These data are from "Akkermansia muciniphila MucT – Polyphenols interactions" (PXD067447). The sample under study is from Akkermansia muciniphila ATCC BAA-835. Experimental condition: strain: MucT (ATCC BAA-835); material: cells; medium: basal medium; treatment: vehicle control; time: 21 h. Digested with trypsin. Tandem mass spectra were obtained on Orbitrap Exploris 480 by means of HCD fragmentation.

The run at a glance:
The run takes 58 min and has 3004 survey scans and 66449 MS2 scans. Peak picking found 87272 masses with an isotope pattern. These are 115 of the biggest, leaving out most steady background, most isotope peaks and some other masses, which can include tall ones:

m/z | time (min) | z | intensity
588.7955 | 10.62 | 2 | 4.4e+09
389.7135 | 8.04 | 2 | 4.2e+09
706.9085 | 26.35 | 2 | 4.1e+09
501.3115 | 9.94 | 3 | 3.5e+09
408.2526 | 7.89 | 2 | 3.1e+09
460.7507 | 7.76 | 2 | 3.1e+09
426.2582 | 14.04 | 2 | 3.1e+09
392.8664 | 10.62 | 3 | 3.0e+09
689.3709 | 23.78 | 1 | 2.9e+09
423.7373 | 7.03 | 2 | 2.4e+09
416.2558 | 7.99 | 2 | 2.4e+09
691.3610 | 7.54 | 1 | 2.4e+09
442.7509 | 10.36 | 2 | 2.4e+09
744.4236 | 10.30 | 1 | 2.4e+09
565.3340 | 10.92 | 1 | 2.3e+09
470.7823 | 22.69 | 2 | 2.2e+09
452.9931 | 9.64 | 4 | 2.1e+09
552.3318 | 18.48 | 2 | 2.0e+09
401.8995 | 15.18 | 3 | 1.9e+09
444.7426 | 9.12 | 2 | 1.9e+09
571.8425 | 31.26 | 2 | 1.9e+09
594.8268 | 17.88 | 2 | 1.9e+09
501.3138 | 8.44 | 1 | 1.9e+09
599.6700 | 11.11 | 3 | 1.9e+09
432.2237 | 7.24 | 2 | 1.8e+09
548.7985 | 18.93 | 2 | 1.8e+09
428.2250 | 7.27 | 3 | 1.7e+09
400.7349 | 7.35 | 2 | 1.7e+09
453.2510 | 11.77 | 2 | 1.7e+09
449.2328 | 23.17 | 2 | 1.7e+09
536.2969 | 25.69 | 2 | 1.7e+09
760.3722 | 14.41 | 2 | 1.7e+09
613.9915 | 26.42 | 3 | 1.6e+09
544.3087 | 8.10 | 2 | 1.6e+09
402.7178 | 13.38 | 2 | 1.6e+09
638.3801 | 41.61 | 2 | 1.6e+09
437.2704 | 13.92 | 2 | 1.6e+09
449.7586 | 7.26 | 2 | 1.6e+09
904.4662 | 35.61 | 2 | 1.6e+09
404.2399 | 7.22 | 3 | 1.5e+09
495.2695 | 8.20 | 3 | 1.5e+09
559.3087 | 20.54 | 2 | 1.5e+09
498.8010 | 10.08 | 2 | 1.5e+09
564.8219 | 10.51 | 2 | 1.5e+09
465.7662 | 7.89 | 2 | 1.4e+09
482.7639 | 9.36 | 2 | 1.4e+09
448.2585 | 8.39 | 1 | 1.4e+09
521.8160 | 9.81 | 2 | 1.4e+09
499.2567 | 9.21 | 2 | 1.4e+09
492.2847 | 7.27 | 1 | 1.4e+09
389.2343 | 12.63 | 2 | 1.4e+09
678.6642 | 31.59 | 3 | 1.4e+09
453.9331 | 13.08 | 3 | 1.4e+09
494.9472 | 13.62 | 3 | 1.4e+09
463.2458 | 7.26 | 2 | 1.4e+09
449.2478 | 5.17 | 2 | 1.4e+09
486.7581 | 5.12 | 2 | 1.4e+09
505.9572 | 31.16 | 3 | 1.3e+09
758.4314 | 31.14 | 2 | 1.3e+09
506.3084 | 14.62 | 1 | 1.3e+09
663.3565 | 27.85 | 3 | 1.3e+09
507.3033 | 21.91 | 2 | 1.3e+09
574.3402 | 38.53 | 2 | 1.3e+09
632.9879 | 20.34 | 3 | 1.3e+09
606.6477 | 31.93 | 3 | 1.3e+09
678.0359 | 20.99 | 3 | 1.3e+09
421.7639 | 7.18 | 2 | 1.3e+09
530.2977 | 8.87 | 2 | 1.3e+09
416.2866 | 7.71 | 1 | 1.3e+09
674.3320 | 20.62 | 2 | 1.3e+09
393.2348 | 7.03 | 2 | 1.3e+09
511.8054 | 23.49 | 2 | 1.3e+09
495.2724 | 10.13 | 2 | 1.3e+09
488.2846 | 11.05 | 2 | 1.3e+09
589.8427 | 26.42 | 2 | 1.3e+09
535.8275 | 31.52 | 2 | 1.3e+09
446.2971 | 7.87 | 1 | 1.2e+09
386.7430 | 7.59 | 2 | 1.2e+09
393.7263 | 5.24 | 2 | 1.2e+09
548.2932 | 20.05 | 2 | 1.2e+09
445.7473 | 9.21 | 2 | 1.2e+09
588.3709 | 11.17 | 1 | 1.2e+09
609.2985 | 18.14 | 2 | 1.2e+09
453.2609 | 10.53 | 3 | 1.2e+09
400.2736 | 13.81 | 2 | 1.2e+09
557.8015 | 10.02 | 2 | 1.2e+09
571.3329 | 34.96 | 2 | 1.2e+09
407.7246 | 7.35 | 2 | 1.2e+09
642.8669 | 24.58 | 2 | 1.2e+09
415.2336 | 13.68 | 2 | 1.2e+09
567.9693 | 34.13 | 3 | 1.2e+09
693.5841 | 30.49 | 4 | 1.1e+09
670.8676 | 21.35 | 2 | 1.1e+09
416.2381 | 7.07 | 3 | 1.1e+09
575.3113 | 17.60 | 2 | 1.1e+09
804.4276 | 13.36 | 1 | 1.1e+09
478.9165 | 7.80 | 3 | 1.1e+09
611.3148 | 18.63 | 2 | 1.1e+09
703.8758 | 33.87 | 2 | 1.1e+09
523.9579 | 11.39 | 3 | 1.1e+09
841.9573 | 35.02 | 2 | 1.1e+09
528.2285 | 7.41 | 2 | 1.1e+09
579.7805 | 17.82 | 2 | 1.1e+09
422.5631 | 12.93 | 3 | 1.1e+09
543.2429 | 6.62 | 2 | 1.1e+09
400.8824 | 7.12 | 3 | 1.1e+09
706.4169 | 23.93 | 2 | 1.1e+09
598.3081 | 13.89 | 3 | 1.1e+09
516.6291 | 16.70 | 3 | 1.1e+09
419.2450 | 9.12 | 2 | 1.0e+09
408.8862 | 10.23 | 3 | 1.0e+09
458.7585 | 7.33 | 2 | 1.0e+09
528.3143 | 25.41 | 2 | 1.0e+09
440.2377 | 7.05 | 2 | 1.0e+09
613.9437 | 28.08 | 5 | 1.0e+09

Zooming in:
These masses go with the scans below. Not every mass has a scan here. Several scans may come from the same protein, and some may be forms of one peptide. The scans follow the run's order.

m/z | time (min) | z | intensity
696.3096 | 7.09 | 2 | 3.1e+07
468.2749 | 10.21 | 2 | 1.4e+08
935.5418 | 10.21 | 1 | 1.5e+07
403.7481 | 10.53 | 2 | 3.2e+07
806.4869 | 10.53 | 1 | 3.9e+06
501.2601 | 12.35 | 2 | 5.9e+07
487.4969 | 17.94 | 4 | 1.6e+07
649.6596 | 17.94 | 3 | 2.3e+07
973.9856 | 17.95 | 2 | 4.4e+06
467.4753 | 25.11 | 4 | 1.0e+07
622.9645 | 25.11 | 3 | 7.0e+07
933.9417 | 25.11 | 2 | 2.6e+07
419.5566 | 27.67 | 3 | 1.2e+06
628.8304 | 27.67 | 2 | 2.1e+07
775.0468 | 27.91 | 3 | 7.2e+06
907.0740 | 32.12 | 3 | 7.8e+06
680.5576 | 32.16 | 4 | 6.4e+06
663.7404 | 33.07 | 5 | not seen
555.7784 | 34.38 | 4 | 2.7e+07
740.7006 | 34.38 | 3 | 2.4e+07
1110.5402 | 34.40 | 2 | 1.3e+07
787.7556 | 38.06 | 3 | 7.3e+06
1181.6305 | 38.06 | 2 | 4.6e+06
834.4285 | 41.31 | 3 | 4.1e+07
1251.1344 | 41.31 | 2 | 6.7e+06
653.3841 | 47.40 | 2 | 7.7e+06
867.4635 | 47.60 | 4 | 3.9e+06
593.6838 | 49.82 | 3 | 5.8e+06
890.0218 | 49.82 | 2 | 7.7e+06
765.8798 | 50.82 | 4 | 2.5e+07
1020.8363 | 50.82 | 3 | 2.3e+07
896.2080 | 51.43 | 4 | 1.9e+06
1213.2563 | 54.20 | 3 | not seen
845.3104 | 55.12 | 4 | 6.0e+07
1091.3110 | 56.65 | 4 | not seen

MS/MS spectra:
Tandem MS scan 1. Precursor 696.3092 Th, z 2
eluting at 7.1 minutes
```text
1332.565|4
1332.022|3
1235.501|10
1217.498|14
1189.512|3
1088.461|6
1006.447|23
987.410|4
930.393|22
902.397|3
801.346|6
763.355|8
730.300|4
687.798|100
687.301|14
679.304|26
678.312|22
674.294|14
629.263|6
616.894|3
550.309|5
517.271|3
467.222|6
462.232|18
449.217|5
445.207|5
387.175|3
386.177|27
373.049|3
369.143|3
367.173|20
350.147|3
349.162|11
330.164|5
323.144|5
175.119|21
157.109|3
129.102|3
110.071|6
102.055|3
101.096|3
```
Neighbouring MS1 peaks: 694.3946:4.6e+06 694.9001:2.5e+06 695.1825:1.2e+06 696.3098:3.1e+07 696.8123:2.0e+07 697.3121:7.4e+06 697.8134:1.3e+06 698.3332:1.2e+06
Peak annotations:
- immonium E, 102.055
- y1-H2O, 157.109
- y1, 175.119
- y6-NH3²⁺, 323.144
- b3, 386.177
- y4-NH3, 445.207
- y4, 462.232
- b5, 629.263
- precursor-H2O²⁺, 687.301
- precursor-NH3²⁺, 687.798
- b6, 730.300
- y7, 763.355
- b7, 801.346
- a8, 902.397
- b8, 930.393
- b9, 987.410
- y9, 1006.447
- b10, 1088.461
- a11, 1189.512
- b11, 1217.498
- y11, 1235.501
Likeliest peptide: RNDNETAEGTER [99%]
Protein: Lipoyl synthase (lipA, B2UR33)

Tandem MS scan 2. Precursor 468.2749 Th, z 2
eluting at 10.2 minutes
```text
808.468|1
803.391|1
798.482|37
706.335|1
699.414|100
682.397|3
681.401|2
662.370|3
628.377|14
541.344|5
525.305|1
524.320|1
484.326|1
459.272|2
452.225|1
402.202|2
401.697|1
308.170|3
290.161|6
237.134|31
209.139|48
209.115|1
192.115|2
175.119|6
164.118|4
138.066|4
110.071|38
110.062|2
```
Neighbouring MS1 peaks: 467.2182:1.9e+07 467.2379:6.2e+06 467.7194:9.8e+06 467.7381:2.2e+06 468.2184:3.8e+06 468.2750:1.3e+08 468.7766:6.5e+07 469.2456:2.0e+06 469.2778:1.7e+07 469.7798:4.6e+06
Peak annotations:
- immonium H, 110.071
- y1, 175.119
- a2, 209.139
- b2, 237.134
- b3-H2O, 290.161
- b3, 308.170
- b5, 452.225
- precursor-H2O²⁺, 459.272
- y4, 484.326
- y5-NH3, 524.320
- y5, 541.344
- y6, 628.377
- y7-H2O, 681.401
- y7, 699.414
- y8, 798.482
Likeliest peptide: HVASGPLVR [99%]
Protein: Lipoyl synthase (lipA, B2UR33)

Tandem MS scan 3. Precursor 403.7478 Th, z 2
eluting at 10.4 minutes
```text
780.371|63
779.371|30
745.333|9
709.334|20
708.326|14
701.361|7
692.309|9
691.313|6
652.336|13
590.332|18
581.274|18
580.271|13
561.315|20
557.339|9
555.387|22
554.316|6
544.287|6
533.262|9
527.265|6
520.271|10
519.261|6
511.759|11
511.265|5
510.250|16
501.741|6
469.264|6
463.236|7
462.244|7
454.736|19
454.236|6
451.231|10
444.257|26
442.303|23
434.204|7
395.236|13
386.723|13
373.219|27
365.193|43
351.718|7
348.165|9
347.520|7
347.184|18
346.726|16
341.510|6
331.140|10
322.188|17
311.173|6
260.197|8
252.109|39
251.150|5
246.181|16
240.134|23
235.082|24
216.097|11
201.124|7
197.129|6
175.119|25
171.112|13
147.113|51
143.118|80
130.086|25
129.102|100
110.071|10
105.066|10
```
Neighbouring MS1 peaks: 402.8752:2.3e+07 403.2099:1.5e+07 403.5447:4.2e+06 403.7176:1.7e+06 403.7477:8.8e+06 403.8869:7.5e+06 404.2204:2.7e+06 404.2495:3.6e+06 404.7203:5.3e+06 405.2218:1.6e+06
Peak annotations:
- immonium H, 110.071
- y1-H2O, 129.102
- y1-NH3, 130.086
- y1, 147.113
- b2-NH3, 235.082
- y2, 246.181
- b2, 252.109
- y6²⁺, 346.726
- b3-H2O, 347.184
- b3-NH3, 348.165
- b3, 365.193
- precursor-NH3²⁺, 395.236
- y4, 442.303
- b4, 462.244
- b5-NH3, 544.287
- y5, 555.387
- b5, 561.315
Likeliest peptide: NHLPVVK [99%]
Protein: Lipoyl synthase (lipA, B2UR33)
Likely co-fragmented peptide: AVEKAQEEFR, charge 3, m/z 402.87; its peaks: b2 171.112, y1 175.119, y2 322.188, y3 451.231, y4 580.271, y5 708.326, y6 779.371

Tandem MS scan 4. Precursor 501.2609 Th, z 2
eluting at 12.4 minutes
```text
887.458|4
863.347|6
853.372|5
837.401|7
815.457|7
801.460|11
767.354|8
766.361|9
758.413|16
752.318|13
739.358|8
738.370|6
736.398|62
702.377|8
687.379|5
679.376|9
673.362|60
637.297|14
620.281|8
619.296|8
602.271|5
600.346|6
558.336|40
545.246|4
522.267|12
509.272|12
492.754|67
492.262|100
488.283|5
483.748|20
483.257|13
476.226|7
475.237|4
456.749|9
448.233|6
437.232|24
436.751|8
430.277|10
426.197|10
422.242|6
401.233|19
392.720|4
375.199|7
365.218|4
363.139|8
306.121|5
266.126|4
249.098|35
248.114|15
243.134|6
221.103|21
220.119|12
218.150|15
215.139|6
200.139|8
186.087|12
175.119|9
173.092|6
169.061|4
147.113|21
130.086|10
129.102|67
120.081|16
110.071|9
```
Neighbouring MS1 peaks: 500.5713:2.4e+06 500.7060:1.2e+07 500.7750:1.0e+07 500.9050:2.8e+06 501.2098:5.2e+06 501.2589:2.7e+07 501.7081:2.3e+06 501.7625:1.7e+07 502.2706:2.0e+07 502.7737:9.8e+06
Peak annotations:
- immonium H, 110.071
- immonium F, 120.081
- y1-H2O, 129.102
- y1-NH3, 130.086
- y1, 147.113
- y2-H2O, 200.139
- y2, 218.150
- b2-H2O, 248.114
- b2-NH3, 249.098
- b2, 266.126
- b3-NH3, 306.121
- b4-NH3, 363.139
- y3, 365.218
- y4, 422.242
- y9²⁺, 437.232
- b5-H2O, 475.237
- b5-NH3, 476.226
- precursor-NH3²⁺, 492.754
- y5, 509.272
- b7-H2O, 619.296
- b7-NH3, 620.281
- y7, 679.376
- y8, 736.398
- b8-H2O, 766.361
- b8-NH3, 767.354
- b9-H2O, 837.401
Likeliest peptide: QHGGLSGFAK [99%]
Protein: 1-deoxy-D-xylulose-5-phosphate synthase (dxs, B2UMV1)
Likely co-fragmented peptide: M[Oxidation]TDDFAER, charge 2, m/z 500.71; its peaks: y1 175.119, y3 375.199, y4 522.267, y5 637.297, y6 752.318, y7 853.372

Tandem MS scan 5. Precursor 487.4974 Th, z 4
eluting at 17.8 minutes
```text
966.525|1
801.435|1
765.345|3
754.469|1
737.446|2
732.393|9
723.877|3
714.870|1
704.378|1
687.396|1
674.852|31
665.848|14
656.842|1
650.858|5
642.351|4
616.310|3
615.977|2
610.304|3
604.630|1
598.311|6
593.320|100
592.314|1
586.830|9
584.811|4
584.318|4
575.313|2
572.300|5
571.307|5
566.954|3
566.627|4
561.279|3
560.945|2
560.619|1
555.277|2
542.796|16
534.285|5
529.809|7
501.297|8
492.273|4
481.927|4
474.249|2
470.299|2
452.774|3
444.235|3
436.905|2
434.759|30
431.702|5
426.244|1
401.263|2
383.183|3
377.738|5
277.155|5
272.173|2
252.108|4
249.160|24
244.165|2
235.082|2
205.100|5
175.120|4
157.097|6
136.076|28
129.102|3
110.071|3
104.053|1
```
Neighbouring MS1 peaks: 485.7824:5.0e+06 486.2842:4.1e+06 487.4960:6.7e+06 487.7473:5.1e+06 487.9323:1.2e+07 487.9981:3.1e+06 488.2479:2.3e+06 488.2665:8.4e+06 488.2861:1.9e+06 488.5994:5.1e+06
Peak annotations:
- immonium M, 104.053
- immonium H, 110.071
- immonium Y, 136.076
- y1, 175.120
- a2, 205.100
- y2, 272.173
- y7²⁺, 452.774
- y8²⁺, 501.297
- y9²⁺, 529.809
- y13³⁺, 534.285
- y14³⁺, 572.300
- y10²⁺, 586.830
- y15³⁺, 615.977
- y15³⁺+i, 616.310
- y11-NH3²⁺, 642.351
- y11²⁺, 650.858
- y5-NH3, 687.396
- y12-NH3²⁺, 723.877
- y12²⁺, 732.393
Likeliest peptide: TMNHYQNGPTVIRYPR [99%]
Protein: 1-deoxy-D-xylulose-5-phosphate synthase (dxs, B2UMV1)

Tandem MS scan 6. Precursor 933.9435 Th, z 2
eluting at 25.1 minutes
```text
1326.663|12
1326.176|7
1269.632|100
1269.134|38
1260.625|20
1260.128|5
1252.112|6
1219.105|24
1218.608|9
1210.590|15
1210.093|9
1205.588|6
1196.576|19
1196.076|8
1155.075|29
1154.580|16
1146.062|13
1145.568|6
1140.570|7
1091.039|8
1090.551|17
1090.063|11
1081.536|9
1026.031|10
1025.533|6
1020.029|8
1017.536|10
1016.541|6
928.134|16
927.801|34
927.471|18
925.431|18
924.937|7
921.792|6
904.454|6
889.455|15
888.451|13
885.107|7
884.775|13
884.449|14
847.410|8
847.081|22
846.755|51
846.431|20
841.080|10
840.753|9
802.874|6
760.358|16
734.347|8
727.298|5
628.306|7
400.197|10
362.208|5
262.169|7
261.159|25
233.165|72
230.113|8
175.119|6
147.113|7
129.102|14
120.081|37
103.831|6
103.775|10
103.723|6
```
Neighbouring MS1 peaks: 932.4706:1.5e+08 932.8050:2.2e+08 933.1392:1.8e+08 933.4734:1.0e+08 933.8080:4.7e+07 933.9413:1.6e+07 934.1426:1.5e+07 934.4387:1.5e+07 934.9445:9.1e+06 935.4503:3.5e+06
Peak annotations:
- immonium F, 120.081
- y1, 175.119
- b3, 400.197
- y10²⁺, 628.306
- b6, 727.298
- y12²⁺, 734.347
- y13²⁺, 802.874
- y7-H2O, 904.454
- precursor-H2O²⁺, 924.937
- precursor-NH3²⁺, 925.431
- y9, 1140.570
Likeliest peptide: YVHPDDFARYEEVAR [90%]
Protein: Lipoyl synthase (lipA, B2UR33)
Likely co-fragmented peptide: FITQEEIERINENYKKGQQNADK, charge 3, m/z 932.47; its peaks: y1 147.113, b2 261.159, b3 362.208, y7 760.358, y8 888.451, y9 1016.541

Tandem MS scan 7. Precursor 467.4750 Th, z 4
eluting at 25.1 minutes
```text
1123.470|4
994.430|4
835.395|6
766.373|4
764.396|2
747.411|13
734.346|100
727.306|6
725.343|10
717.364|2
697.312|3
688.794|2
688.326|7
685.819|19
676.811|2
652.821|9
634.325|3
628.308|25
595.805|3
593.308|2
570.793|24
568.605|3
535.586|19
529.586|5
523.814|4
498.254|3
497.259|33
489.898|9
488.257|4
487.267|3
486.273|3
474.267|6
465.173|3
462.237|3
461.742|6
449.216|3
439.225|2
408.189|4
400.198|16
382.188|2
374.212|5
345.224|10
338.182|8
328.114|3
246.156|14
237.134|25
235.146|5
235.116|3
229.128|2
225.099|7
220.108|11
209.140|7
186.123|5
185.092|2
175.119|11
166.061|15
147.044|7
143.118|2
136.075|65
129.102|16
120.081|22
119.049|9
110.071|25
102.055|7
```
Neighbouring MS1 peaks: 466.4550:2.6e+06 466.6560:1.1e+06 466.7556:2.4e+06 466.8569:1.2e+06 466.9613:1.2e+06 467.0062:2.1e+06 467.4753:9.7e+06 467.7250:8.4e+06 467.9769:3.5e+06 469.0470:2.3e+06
The same neutral mass as scan 6, at another charge and at about the same time. Recurring here: scan 6's b3, b6, y1, y10²⁺ and y12²⁺.
Peak annotations:
- immonium E, 102.055
- immonium H, 110.071
- immonium F, 120.081
- immonium Y, 136.075
- y1, 175.119
- internal VH-CO, 209.140
- y2-NH3, 229.128
- a2, 235.146
- internal VH, 237.134
- y2, 246.156
- internal PDD, 328.114
- y3, 345.224
- b3-H2O, 382.188
- b3, 400.198
- internal RYE, 449.216
- y7²⁺, 461.742
- internal HPDD, 465.173
- y4, 474.267
- y8-H2O²⁺, 488.257
- y12³⁺, 489.898
- y13³⁺, 535.586
- y14³⁺, 568.605
- y9²⁺, 570.793
- y10²⁺, 628.308
- y11-H2O²⁺, 676.811
- y11²⁺, 685.819
- b11-NH3²⁺, 688.794
- b11²⁺, 697.312
- y12-H2O²⁺, 725.343
- b6, 727.306
- y12²⁺, 734.346
- y6, 766.373
Likeliest peptide: YVHPDDFARYEEVAR [99%]
Protein: Lipoyl synthase (lipA, B2UR33)

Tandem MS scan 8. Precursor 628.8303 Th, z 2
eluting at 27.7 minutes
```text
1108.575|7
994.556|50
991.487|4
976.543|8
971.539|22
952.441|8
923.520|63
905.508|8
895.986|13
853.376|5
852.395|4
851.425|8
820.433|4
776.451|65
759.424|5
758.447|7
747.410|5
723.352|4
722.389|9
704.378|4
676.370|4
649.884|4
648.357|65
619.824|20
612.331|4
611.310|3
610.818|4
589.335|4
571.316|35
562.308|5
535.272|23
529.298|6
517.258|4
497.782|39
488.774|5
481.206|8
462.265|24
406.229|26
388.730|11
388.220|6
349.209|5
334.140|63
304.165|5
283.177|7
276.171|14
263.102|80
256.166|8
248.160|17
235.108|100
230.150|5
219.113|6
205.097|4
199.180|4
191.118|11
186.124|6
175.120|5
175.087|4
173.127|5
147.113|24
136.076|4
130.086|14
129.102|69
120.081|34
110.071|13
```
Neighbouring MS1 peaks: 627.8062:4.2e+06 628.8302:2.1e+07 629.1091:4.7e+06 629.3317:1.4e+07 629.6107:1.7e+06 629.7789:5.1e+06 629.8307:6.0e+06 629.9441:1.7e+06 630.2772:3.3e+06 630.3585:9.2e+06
Peak annotations:
- immonium F, 120.081
- y1-H2O, 129.102
- y1-NH3, 130.086
- y1, 147.113
- internal FA-CO, 191.118
- internal FA, 219.113
- y2-H2O, 230.150
- a2, 235.108
- y2, 248.160
- b2, 263.102
- internal FK, 276.171
- b3, 334.140
- y3, 349.209
- y4-H2O, 388.220
- y7²⁺, 388.730
- y4, 406.229
- y8²⁺, 462.265
- b4, 481.206
- y9-H2O²⁺, 488.774
- y9²⁺, 497.782
- y5-H2O, 517.258
- y5, 535.272
- y10-H2O²⁺, 562.308
- y10²⁺, 571.316
- precursor-H2O²⁺, 619.824
- y6, 648.357
- b6-H2O, 704.378
- b6, 722.389
- y7-H2O, 758.447
- y7-NH3, 759.424
- y7, 776.451
- b7, 851.425
- y8-H2O, 905.508
- y8, 923.520
- y9-H2O, 976.543
- b9-H2O, 991.487
- y9, 994.556
Likeliest peptide: DFAFKLEGTTK [99%]
Protein: 1-deoxy-D-xylulose-5-phosphate synthase (dxs, B2UMV1)

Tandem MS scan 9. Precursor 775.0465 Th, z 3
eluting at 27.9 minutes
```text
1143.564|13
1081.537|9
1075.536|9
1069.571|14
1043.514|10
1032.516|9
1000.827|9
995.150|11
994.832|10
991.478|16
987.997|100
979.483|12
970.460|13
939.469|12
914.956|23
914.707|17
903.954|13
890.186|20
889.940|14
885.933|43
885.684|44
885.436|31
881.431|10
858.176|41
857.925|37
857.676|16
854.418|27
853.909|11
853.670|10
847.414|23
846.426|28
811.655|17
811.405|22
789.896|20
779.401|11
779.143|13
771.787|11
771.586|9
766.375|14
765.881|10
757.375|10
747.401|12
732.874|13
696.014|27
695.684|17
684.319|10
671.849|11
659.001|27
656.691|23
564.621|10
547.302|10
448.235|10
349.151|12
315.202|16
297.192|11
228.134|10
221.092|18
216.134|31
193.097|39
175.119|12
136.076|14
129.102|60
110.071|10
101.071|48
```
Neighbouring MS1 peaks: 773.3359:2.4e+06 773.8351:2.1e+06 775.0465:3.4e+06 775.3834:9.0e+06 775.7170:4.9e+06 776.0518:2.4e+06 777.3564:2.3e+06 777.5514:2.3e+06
Peak annotations:
- immonium Q, 101.071
- immonium H, 110.071
- immonium Y, 136.076
- y1, 175.119
- a2, 193.097
- b2, 221.092
- internal GLG, 228.134
- b3, 349.151
- y18³⁺, 659.001
- y6, 684.319
- y13²⁺, 732.874
- y14²⁺, 789.896
- b15-H2O²⁺, 811.405
- y15²⁺, 847.414
- y8, 854.418
- y16²⁺, 903.954
- y17²⁺, 939.469
- y18-NH3²⁺, 979.483
- y18²⁺, 987.997
- y9, 991.478
- y19-NH3²⁺, 1043.514
Likeliest peptide: GYQPALDNPTKFHGLGSYCVR [99%]
Protein: 1-deoxy-D-xylulose-5-phosphate synthase (dxs, B2UMV1)

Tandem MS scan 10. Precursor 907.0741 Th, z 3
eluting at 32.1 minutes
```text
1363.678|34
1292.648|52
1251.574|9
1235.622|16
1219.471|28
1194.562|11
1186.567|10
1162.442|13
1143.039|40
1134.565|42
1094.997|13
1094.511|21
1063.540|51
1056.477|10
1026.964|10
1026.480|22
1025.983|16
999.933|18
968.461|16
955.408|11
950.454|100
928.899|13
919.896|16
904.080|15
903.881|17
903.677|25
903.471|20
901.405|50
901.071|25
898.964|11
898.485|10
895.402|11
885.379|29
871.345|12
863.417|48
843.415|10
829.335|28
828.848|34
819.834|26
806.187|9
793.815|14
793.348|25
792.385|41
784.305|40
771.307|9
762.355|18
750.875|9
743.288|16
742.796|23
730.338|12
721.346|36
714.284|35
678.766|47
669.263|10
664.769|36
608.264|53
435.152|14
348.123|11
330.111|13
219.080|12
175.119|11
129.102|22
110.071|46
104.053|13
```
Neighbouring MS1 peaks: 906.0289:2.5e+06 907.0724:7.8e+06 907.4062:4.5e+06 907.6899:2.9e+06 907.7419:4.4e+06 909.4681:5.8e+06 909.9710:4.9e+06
Peak annotations:
- immonium M, 104.053
- immonium H, 110.071
- y1, 175.119
- b2, 219.080
- b3-H2O, 330.111
- b3, 348.123
- b4, 435.152
- y6, 608.264
- b6, 669.263
- b13²⁺, 678.766
- b14²⁺, 714.284
- y7, 721.346
- b15²⁺, 742.796
- y16²⁺, 750.875
- y8, 792.385
- b17-H2O²⁺, 819.834
- b17²⁺, 828.848
- y19²⁺, 843.415
- y9, 863.417
- b18²⁺, 885.379
- precursor-H2O³⁺, 901.071
- precursor-NH3³⁺, 901.405
- b19-H2O²⁺, 919.896
- b19²⁺, 928.899
- y10, 950.454
- b20-H2O²⁺, 955.408
- y21²⁺, 968.461
- b21²⁺, 999.933
- y22²⁺, 1025.983
- y22²⁺+i, 1026.480
- b22²⁺, 1056.477
- y11, 1063.540
- y23²⁺, 1094.511
- y12, 1134.565
- y24²⁺, 1143.039
- b11, 1162.442
- b12, 1219.471
- y13, 1235.622
- y14, 1292.648
- y15, 1363.678
Likeliest peptide: MSESPHDSYGAGHAGTALSAALGMCAAR [99%]
Protein: 1-deoxy-D-xylulose-5-phosphate synthase (dxs, B2UMV1)

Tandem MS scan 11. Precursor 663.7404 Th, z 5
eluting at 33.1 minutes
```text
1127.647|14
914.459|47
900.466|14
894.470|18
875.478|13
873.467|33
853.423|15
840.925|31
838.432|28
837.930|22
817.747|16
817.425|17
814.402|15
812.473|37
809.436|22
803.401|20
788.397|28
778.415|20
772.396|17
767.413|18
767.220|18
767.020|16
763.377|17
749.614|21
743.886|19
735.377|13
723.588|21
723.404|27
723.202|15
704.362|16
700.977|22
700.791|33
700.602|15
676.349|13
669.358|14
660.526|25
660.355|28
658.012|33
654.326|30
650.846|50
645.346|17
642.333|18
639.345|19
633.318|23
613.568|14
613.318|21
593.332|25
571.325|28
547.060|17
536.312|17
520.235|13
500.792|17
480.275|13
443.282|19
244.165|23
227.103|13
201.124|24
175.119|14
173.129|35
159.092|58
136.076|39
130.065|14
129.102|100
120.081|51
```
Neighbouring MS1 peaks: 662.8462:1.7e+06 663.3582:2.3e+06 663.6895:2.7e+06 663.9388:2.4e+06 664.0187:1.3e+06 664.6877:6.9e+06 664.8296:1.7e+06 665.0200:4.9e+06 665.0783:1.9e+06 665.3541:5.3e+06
Peak annotations: none
Likeliest peptide: no peptide assigned

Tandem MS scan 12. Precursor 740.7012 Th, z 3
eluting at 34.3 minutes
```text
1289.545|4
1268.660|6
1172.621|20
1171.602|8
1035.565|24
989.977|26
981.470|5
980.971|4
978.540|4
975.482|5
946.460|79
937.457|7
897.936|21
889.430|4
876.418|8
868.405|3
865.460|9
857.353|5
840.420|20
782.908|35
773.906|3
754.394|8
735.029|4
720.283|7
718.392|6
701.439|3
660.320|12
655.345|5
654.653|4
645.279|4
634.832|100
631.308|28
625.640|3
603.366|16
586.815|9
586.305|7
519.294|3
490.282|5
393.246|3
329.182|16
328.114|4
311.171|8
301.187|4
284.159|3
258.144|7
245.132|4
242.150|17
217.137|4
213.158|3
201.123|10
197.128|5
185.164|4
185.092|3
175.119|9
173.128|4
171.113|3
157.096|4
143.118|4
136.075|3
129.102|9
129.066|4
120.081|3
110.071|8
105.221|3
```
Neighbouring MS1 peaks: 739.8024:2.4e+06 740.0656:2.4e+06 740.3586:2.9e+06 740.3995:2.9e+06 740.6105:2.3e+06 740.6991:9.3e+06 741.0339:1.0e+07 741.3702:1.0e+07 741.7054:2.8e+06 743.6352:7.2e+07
Peak annotations:
- immonium H, 110.071
- immonium F, 120.081
- b2, 129.066
- internal GL-CO, 143.118
- internal SP-CO, 157.096
- internal GL, 171.113
- internal LS-CO, 173.128
- y1, 175.119
- internal SP, 185.092
- internal LS, 201.123
- internal MI-CO, 217.137
- b3, 242.150
- internal MI, 245.132
- internal GLS, 258.144
- a4, 301.187
- b4-H2O, 311.171
- internal PDD, 328.114
- b4, 329.182
- y4, 490.282
- y10²⁺, 586.815
- y5, 603.366
- y11²⁺, 655.345
- y18³⁺, 660.320
- y6, 718.392
- precursor-NH3³⁺, 735.029
- y13²⁺, 754.394
- y14-H2O²⁺, 773.906
- y14²⁺, 782.908
- y15²⁺, 840.420
- y7, 865.460
- y16²⁺, 897.936
- y17-H2O²⁺, 937.457
- y17²⁺, 946.460
- y8, 978.540
- y18-H2O²⁺, 980.971
- y18-NH3²⁺, 981.470
- y18²⁺, 989.977
- y9, 1035.565
- y10, 1172.621
Likeliest peptide: AGLSPDDGPTHHGLFDIAMIR [99%]
Protein: 1-deoxy-D-xylulose-5-phosphate synthase (dxs, B2UMV1)

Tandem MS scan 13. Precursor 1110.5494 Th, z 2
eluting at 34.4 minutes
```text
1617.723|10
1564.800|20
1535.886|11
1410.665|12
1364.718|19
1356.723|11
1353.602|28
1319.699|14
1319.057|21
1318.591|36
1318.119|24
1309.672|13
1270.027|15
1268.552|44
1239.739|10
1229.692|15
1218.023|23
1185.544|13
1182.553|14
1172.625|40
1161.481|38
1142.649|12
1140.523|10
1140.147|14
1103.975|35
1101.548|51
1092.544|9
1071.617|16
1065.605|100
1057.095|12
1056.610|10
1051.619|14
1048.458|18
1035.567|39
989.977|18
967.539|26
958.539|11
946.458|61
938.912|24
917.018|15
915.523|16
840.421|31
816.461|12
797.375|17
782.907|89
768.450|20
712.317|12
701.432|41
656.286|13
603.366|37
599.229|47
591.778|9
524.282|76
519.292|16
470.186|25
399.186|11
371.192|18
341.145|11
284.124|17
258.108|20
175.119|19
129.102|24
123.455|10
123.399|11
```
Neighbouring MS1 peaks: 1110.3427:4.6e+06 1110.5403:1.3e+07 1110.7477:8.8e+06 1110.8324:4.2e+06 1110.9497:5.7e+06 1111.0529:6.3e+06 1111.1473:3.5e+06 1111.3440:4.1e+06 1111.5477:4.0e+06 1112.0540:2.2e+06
Same neutral mass as scan 12, in a different charge state and at about the same time. The peaks in common include scan 12's y1, y5, y9, y10, y14²⁺, y15²⁺, y17²⁺ and y18²⁺.
Peak annotations:
- y1, 175.119
- y5, 603.366
- b7, 656.286
- y14²⁺, 782.907
- y15²⁺, 840.421
- y17²⁺, 946.458
- y18²⁺, 989.977
- y9, 1035.567
- b11, 1048.458
- precursor-H2O²⁺, 1101.548
- y10, 1172.625
- b12, 1185.544
- y11, 1309.672
- y14, 1564.800
- b16, 1617.723
Likeliest peptide: AGLSPDDGPTHHGLFDIAMIR [90%]
Protein: 1-deoxy-D-xylulose-5-phosphate synthase (dxs, B2UMV1)

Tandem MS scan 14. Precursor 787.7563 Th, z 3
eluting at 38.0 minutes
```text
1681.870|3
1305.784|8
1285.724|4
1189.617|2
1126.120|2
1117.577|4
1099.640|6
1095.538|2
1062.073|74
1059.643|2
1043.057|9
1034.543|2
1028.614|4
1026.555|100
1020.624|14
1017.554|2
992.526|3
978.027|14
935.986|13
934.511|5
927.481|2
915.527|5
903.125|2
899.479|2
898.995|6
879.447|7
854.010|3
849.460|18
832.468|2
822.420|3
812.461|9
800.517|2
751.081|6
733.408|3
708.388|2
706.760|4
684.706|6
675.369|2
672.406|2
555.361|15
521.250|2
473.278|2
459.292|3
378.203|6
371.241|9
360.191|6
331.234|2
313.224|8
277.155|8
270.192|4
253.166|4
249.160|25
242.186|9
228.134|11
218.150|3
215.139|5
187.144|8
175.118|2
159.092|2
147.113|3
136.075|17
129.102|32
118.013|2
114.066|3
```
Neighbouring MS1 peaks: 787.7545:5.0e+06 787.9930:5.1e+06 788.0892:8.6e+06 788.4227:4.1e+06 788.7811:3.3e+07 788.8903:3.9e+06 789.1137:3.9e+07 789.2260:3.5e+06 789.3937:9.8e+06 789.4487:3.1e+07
Peak annotations:
- y1-H2O, 129.102
- immonium Y, 136.075
- y1, 147.113
- immonium W, 159.092
- y2, 218.150
- internal VGA, 228.134
- a2, 249.160
- b2, 277.155
- y3-H2O, 313.224
- y3, 331.234
- b3-H2O, 360.191
- b3, 378.203
- y5, 459.292
- b4-H2O, 473.278
- y7, 672.406
- y15²⁺, 822.420
- y16²⁺, 879.447
- y9, 915.527
- y17-NH3²⁺, 927.481
- y17²⁺, 935.986
- y18²⁺, 992.526
- y10, 1028.614
- y19-NH3²⁺, 1034.543
- y19²⁺, 1043.057
- y11, 1099.640
- y12, 1285.724
Likeliest peptide: YITILNDNEWAIDKNVGALAK [99%]
Protein: 1-deoxy-D-xylulose-5-phosphate synthase (dxs, B2UMV1)
Likely co-fragmented peptide: LRPVLAIAADLPLGR, charge 2, m/z 787.99; its peaks: y1 175.118, b2 270.192, y5 555.361, y8 812.461, b10 1020.624, y13 1305.784

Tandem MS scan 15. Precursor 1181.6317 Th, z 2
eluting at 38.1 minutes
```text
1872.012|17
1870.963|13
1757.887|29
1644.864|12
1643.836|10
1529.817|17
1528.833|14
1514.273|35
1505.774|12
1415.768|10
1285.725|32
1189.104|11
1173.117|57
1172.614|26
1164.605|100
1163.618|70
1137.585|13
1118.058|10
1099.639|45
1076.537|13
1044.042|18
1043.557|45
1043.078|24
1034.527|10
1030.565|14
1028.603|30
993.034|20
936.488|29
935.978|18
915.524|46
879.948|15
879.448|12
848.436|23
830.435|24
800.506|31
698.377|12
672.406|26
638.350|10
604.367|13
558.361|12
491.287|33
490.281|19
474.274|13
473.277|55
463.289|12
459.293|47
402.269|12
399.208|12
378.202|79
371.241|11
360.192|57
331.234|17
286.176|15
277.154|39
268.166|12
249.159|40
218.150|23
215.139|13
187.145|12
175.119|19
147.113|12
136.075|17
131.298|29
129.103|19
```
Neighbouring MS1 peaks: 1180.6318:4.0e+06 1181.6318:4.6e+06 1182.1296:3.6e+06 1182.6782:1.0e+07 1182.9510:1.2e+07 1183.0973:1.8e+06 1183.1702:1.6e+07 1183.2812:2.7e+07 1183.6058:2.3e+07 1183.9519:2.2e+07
Peak annotations:
- y1-H2O, 129.103
- immonium Y, 136.075
- y1, 147.113
- internal IT-CO, 187.145
- internal IT, 215.139
- y2, 218.150
- a2, 249.159
- b2, 277.154
- y3, 331.234
- b3-H2O, 360.192
- b3, 378.202
- y4, 402.269
- y5, 459.293
- a4, 463.289
- b4-H2O, 473.277
- b4, 491.287
- y6, 558.361
- b5, 604.367
- y7, 672.406
- y8, 800.506
- y16²⁺, 879.448
- y16²⁺+i, 879.948
- y9, 915.524
- y17²⁺, 935.978
- y10, 1028.603
- y19-NH3²⁺, 1034.527
- b9, 1076.537
- y11, 1099.639
- precursor-NH3²⁺, 1172.614
- precursor-NH3²⁺+i, 1173.117
- y12, 1285.725
- y14, 1528.833
- y15, 1643.836
- y16, 1757.887
- y17, 1870.963
Likeliest peptide: YITILNDNEWAIDKNVGALAK via the M+1 peak [99%]
Protein: 1-deoxy-D-xylulose-5-phosphate synthase (dxs, B2UMV1)

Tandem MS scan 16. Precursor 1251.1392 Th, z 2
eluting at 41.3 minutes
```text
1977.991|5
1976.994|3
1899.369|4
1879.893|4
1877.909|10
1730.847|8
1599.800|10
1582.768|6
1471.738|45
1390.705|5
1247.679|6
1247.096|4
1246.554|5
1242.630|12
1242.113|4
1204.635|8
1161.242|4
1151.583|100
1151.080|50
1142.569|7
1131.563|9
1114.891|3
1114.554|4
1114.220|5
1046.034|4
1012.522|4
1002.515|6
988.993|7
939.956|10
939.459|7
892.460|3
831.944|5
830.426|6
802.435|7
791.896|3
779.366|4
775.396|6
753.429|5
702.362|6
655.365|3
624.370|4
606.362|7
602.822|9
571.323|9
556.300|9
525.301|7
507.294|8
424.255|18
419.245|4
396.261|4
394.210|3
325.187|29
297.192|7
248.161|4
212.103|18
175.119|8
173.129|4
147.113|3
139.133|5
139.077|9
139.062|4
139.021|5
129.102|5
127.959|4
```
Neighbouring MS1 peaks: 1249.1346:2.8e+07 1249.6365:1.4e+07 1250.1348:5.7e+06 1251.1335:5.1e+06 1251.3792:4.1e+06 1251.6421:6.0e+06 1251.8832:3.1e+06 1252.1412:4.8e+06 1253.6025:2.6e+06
Peak annotations:
- a2, 173.129
- y1, 175.119
- internal PN, 212.103
- internal IPN, 325.187
- b4-H2O, 394.210
- y3, 419.245
- internal PNIV, 424.255
- b5-H2O, 507.294
- b5, 525.301
- y4, 556.300
- internal PNIVF, 571.323
- b6-H2O, 606.362
- b6, 624.370
- y5, 655.365
- internal PNIVFM, 702.362
- b7-H2O, 753.429
- y13-NH3²⁺, 791.896
- y6, 802.435
- y15²⁺, 939.459
- y15²⁺+i, 939.956
- y16²⁺, 988.993
- y8, 1002.515
- b9-H2O, 1012.522
- y9-NH3, 1114.554
- y9, 1131.563
- y19-NH3²⁺, 1142.569
- y19²⁺, 1151.080
- y19²⁺+i, 1151.583
- precursor-H2O²⁺, 1242.113
- precursor-NH3²⁺, 1242.630
- y12, 1471.738
- y13-NH3, 1582.768
- y13, 1599.800
- y14, 1730.847
- y15, 1877.909
- y16, 1976.994
- y16+i, 1977.991
Likeliest peptide: SIPNIVFMQPKDEAEFVHMLR [99%]
Protein: 1-deoxy-D-xylulose-5-phosphate synthase (dxs, B2UMV1)

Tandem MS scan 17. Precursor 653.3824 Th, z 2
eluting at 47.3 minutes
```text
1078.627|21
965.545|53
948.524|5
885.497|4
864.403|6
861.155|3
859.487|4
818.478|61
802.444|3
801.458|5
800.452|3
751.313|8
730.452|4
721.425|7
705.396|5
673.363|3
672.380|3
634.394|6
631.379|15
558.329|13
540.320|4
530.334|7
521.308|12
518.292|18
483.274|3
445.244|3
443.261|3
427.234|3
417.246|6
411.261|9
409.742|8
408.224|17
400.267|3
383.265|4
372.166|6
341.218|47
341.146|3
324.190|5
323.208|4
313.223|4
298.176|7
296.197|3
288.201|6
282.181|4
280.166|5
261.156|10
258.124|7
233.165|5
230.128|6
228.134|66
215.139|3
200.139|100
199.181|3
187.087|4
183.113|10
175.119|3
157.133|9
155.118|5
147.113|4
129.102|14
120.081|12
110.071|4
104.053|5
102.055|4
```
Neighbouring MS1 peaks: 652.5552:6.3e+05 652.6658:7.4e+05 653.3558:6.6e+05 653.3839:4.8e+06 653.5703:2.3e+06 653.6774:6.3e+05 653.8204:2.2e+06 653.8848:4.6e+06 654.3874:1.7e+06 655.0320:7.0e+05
Peak annotations:
- immonium F, 120.081
- y1-H2O, 129.102
- y1, 147.113
- a2, 200.139
- b2, 228.134
- y2, 261.156
- internal PSL-H2O, 280.166
- internal PSL, 298.176
- a3, 313.223
- b3-H2O, 323.208
- b3-NH3, 324.190
- b3, 341.218
- y3, 408.224
- y7²⁺, 409.742
- internal PSLL, 411.261
- internal IFPS, 445.244
- y8²⁺, 483.274
- y4, 521.308
- internal PSLLF, 558.329
- y5, 634.394
- y6, 721.425
- y7, 818.478
- y8-NH3, 948.524
- y8, 965.545
- y9, 1078.627
Likeliest peptide: NLIFPSLLFNK [99%]
Protein: 1-deoxy-D-xylulose-5-phosphate synthase (dxs, B2UMV1)

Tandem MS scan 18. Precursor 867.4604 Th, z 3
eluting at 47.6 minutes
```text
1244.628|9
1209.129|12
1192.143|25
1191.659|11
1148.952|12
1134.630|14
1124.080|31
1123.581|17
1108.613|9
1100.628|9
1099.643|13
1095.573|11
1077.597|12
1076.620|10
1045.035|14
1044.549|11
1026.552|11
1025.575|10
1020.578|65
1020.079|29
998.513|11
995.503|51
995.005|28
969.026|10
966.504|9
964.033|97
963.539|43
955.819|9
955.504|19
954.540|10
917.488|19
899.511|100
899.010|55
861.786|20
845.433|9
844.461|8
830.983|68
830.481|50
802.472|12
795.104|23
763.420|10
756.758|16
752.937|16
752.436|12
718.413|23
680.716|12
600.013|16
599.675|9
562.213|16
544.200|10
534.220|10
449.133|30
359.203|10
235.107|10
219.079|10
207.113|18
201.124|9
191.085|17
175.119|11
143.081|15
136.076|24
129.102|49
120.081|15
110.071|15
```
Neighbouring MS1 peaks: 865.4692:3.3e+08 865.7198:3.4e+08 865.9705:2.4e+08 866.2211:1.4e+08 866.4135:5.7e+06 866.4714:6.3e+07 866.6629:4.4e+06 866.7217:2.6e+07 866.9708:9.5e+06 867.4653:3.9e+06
Peak annotations:
- immonium H, 110.071
- immonium Y, 136.076
- y1, 175.119
- a2, 191.085
- b2, 219.079
- y3, 359.203
- b4, 449.133
- a5, 534.220
- b5-H2O, 544.200
- b5, 562.213
- y13²⁺, 752.436
- y13²⁺+i, 752.937
- y15²⁺, 830.481
- y15²⁺+i, 830.983
- precursor-NH3³⁺, 861.786
- y16²⁺, 899.010
- y16²⁺+i, 899.511
- y17²⁺, 963.539
- y17²⁺+i, 964.033
- y18²⁺, 1020.079
- y18²⁺+i, 1020.578
- y19²⁺, 1076.620
Likeliest peptide: SMDDLLEHGVTVLTLGQYLRPSR [90%]
Protein: Lipoyl synthase (lipA, B2UR33)

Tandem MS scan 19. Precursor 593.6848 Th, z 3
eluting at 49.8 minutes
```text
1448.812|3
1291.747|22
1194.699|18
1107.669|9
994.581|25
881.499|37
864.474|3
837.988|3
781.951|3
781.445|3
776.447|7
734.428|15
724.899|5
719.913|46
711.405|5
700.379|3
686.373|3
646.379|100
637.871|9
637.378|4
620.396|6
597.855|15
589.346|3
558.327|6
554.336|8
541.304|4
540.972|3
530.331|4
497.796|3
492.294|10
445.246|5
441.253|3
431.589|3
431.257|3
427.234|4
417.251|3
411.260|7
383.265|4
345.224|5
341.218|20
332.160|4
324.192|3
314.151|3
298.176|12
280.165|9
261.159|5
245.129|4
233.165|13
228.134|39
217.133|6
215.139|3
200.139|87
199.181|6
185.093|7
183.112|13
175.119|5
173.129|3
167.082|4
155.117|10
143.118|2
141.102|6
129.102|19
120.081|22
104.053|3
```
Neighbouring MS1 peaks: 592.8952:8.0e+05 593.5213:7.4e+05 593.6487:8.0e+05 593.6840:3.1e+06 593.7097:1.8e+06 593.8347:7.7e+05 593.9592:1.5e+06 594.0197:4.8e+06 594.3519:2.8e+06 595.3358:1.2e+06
Against scan 17, the neutral mass is about 473.28 Da heavier. The peaks in common include that scan's b2 and b3. Moved by the same mass: that scan's y2 to 734.428 (y6 here), y3 to 881.499 (y7 here), y4 to 994.581 (y8 here), y5 to 1107.669 (y9 here), y6 to 1194.699 (y10 here).
Peak annotations:
- immonium F, 120.081
- internal PS-H2O, 167.082
- y1, 175.119
- internal PS, 185.093
- a2, 200.139
- internal FP-CO, 217.133
- b2, 228.134
- internal IF-CO, 233.165
- internal FP, 245.129
- internal IF, 261.159
- internal PSL-H2O, 280.165
- internal PSL, 298.176
- internal FPS-H2O, 314.151
- b3-NH3, 324.192
- internal FPS, 332.160
- b3, 341.218
- y3, 345.224
- internal PSLL, 411.260
- y7²⁺, 441.253
- internal IFPS, 445.246
- y4, 492.294
- y8²⁺, 497.796
- y9²⁺, 554.336
- internal PSLLF, 558.327
- y10-NH3²⁺, 589.346
- y10²⁺, 597.855
- y11-H2O²⁺, 637.378
- y11-NH3²⁺, 637.871
- y11²⁺, 646.379
- y12-NH3²⁺, 711.405
- y12²⁺, 719.913
- y6, 734.428
- y13²⁺, 776.447
- y7-NH3, 864.474
- y7, 881.499
- y8, 994.581
- y9, 1107.669
- y10, 1194.699
- y11, 1291.747
Likeliest peptide: NLIFPSLLFNKFGLR [99%]
Protein: 1-deoxy-D-xylulose-5-phosphate synthase (dxs, B2UMV1)

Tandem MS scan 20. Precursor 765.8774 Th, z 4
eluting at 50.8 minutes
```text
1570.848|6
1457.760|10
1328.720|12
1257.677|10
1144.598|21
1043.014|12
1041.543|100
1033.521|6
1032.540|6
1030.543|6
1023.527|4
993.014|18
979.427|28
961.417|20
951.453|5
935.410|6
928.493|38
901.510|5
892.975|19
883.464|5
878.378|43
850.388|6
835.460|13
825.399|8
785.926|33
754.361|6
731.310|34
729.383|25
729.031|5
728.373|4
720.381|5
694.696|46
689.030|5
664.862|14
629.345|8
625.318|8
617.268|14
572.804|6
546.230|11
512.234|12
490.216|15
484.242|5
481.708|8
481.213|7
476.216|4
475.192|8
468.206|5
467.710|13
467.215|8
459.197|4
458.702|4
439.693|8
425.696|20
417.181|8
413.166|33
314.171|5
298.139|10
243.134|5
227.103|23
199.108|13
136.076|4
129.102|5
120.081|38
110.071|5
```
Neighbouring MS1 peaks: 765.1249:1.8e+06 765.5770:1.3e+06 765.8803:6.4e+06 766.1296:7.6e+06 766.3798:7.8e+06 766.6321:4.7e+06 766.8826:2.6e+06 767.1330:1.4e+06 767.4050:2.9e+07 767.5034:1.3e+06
Peak annotations:
- immonium H, 110.071
- immonium F, 120.081
- immonium Y, 136.076
- internal TP, 199.108
- internal PE, 227.103
- y2-H2O, 243.134
- internal PEA, 298.139
- internal LEA, 314.171
- internal PEAD, 413.166
- b8²⁺, 439.693
- internal SYHA, 459.197
- b4, 475.192
- b9-H2O²⁺, 481.213
- b9-NH3²⁺, 481.708
- b9²⁺, 490.216
- internal PEADV, 512.234
- b5, 546.230
- y10²⁺, 572.804
- b6, 617.268
- internal PEADVL, 625.318
- y11²⁺, 629.345
- y12²⁺, 664.862
- y19³⁺, 694.696
- y13-H2O²⁺, 720.381
- y20³⁺, 728.373
- y13²⁺, 729.383
- b7, 731.310
- y14²⁺, 785.926
- y15²⁺, 835.460
- a8, 850.388
- b8, 878.378
- y16²⁺, 892.975
- y8, 901.510
- y17²⁺, 928.493
- b9-H2O, 961.417
- b9, 979.427
- y18²⁺, 993.014
- y9, 1030.543
- y19-H2O²⁺, 1032.540
- y19²⁺, 1041.543
- y10, 1144.598
- y11, 1257.677
- y12, 1328.720
- y13, 1457.760
- y14, 1570.848
Likeliest peptide: SSYHAANFTPEADVLEAINEDLRKAGEL [99%]
Protein: Lipoyl synthase (lipA, B2UR33)

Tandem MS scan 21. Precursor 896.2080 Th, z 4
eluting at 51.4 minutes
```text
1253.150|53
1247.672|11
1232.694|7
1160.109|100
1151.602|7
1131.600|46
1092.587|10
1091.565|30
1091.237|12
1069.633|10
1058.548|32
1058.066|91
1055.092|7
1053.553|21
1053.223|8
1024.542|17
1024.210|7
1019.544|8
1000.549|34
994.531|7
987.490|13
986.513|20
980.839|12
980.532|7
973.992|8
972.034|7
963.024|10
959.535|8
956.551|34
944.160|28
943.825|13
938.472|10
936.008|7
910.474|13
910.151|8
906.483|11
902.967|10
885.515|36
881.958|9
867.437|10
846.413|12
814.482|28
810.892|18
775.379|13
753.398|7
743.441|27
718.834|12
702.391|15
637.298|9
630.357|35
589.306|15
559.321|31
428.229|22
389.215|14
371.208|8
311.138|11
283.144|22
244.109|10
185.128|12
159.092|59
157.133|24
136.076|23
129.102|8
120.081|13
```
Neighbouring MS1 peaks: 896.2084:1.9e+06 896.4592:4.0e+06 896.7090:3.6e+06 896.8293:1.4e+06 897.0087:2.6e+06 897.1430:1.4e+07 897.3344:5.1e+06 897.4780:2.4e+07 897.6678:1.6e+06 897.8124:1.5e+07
Peak annotations:
- immonium F, 120.081
- immonium Y, 136.076
- immonium W, 159.092
- a2, 283.144
- b2, 311.138
- y6, 589.306
- y7, 702.391
- y24³⁺, 910.151
- y25³⁺, 943.825
- y25³⁺+i, 944.160
- y9, 959.535
- y26³⁺, 986.513
- y27³⁺, 1024.210
- y27³⁺+i, 1024.542
- y28³⁺, 1053.223
- y28³⁺+i, 1053.553
- y29³⁺, 1091.237
- y29³⁺+i, 1091.565
- y22-H2O²⁺, 1247.672
Likeliest peptide: YFNSLQTSETFSWLRDKTASFIEKLGGTQAR [90%]
Protein: 1-deoxy-D-xylulose-5-phosphate synthase (dxs, B2UMV1)

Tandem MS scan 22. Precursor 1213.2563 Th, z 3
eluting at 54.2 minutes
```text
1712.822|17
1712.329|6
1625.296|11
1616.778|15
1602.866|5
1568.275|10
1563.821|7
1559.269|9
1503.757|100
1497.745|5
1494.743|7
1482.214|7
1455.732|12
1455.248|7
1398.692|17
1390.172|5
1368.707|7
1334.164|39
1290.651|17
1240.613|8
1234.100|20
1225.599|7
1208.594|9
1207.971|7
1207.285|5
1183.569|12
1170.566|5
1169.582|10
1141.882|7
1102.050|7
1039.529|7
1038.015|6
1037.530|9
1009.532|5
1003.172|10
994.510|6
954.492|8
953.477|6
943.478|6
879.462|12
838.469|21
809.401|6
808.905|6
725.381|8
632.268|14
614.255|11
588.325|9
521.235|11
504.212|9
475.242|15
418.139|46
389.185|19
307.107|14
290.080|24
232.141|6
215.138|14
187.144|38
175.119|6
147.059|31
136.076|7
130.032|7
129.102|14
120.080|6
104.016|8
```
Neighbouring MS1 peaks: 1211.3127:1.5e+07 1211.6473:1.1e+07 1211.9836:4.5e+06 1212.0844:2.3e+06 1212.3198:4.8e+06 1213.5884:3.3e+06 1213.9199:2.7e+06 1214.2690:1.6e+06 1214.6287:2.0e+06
Peak annotations: none
Likeliest peptide: not identified

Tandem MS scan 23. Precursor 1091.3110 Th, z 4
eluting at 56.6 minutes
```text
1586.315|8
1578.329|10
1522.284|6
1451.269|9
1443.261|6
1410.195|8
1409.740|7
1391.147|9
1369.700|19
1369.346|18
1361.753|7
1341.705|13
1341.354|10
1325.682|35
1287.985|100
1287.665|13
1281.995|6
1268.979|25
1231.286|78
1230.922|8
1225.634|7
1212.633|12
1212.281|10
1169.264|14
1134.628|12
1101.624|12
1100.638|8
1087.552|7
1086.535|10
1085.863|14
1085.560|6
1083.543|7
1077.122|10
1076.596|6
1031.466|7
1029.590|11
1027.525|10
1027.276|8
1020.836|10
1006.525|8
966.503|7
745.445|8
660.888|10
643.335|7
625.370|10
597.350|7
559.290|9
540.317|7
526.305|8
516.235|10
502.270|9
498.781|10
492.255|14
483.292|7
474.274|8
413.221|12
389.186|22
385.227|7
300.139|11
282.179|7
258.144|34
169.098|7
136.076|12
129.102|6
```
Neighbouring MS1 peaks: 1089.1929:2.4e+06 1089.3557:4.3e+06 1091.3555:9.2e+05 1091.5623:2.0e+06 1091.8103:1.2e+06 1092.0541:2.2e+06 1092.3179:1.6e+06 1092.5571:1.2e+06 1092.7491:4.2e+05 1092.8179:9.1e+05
Peak annotations:
- immonium Y, 136.076
- b3, 258.144
- b4, 389.186
- a5, 474.274
- b5, 502.270
- b6, 559.290
- y34³⁺, 1287.665
- y25-H2O²⁺, 1443.261
Likeliest peptide: SGIMLGLGETEEELFRSMDDLLEHGVTVLTLGQYLRPSR [60%]
Protein: Lipoyl synthase (lipA, B2UR33), if the peptide is right

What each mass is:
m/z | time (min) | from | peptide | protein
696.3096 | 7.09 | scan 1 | RNDNETAEGTER | lipA
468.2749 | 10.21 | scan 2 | HVASGPLVR | lipA
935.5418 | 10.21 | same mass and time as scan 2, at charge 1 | HVASGPLVR | lipA
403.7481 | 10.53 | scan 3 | NHLPVVK | lipA
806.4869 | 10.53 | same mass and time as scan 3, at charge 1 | NHLPVVK | lipA
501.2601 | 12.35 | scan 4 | QHGGLSGFAK | dxs
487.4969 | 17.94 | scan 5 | TMNHYQNGPTVIRYPR | dxs
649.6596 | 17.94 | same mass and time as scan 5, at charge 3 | TMNHYQNGPTVIRYPR | dxs
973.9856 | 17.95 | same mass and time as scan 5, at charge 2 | TMNHYQNGPTVIRYPR | dxs
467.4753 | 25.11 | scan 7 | YVHPDDFARYEEVAR | lipA
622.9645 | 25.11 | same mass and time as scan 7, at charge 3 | YVHPDDFARYEEVAR | lipA
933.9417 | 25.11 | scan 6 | YVHPDDFARYEEVAR | lipA
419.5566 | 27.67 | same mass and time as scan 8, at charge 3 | DFAFKLEGTTK | dxs
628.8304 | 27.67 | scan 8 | DFAFKLEGTTK | dxs
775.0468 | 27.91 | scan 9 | GYQPALDNPTKFHGLGSYCVR | dxs
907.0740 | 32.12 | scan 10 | MSESPHDSYGAGHAGTALSAALGMCAAR | dxs
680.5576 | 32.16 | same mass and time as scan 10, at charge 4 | MSESPHDSYGAGHAGTALSAALGMCAAR | dxs
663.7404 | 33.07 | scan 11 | unknown | -
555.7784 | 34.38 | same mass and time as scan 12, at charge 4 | AGLSPDDGPTHHGLFDIAMIR | dxs
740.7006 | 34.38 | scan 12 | AGLSPDDGPTHHGLFDIAMIR | dxs
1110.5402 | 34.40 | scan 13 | AGLSPDDGPTHHGLFDIAMIR | dxs
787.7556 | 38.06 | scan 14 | YITILNDNEWAIDKNVGALAK | dxs
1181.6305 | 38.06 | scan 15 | YITILNDNEWAIDKNVGALAK via the M+1 peak | dxs
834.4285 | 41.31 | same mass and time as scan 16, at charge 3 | SIPNIVFMQPKDEAEFVHMLR | dxs
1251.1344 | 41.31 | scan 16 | SIPNIVFMQPKDEAEFVHMLR | dxs
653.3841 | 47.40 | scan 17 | NLIFPSLLFNK | dxs
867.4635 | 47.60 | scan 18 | SMDDLLEHGVTVLTLGQYLRPSR | lipA
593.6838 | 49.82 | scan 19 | NLIFPSLLFNKFGLR | dxs
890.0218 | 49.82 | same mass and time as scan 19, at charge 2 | NLIFPSLLFNKFGLR | dxs
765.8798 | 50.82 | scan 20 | SSYHAANFTPEADVLEAINEDLRKAGEL | lipA
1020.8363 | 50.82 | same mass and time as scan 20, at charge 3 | SSYHAANFTPEADVLEAINEDLRKAGEL | lipA
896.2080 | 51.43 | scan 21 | YFNSLQTSETFSWLRDKTASFIEKLGGTQAR | dxs
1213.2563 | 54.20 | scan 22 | unknown | -
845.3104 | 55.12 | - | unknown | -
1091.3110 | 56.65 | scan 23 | SGIMLGLGETEEELFRSMDDLLEHGVTVLTLGQYLRPSR (uncertain) | lipA, if the peptide is right

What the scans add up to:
- Scans 1, 2, 3, 6, 7, 18 and 20: 6 peptides of Lipoyl synthase (lipA, B2UR33). These scans cover residues 4-15, 226-270 and 276-312 of its 312 residues. Scan 23 may belong here too.
- Scans 4, 5, 8, 9, 10, 12, 13, 14, 15, 16, 17, 19 and 21: 11 peptides of 1-deoxy-D-xylulose-5-phosphate synthase (dxs, B2UMV1). These scans cover residues 101-138, 175-252, 290-310 and 422-479 of its 628 residues.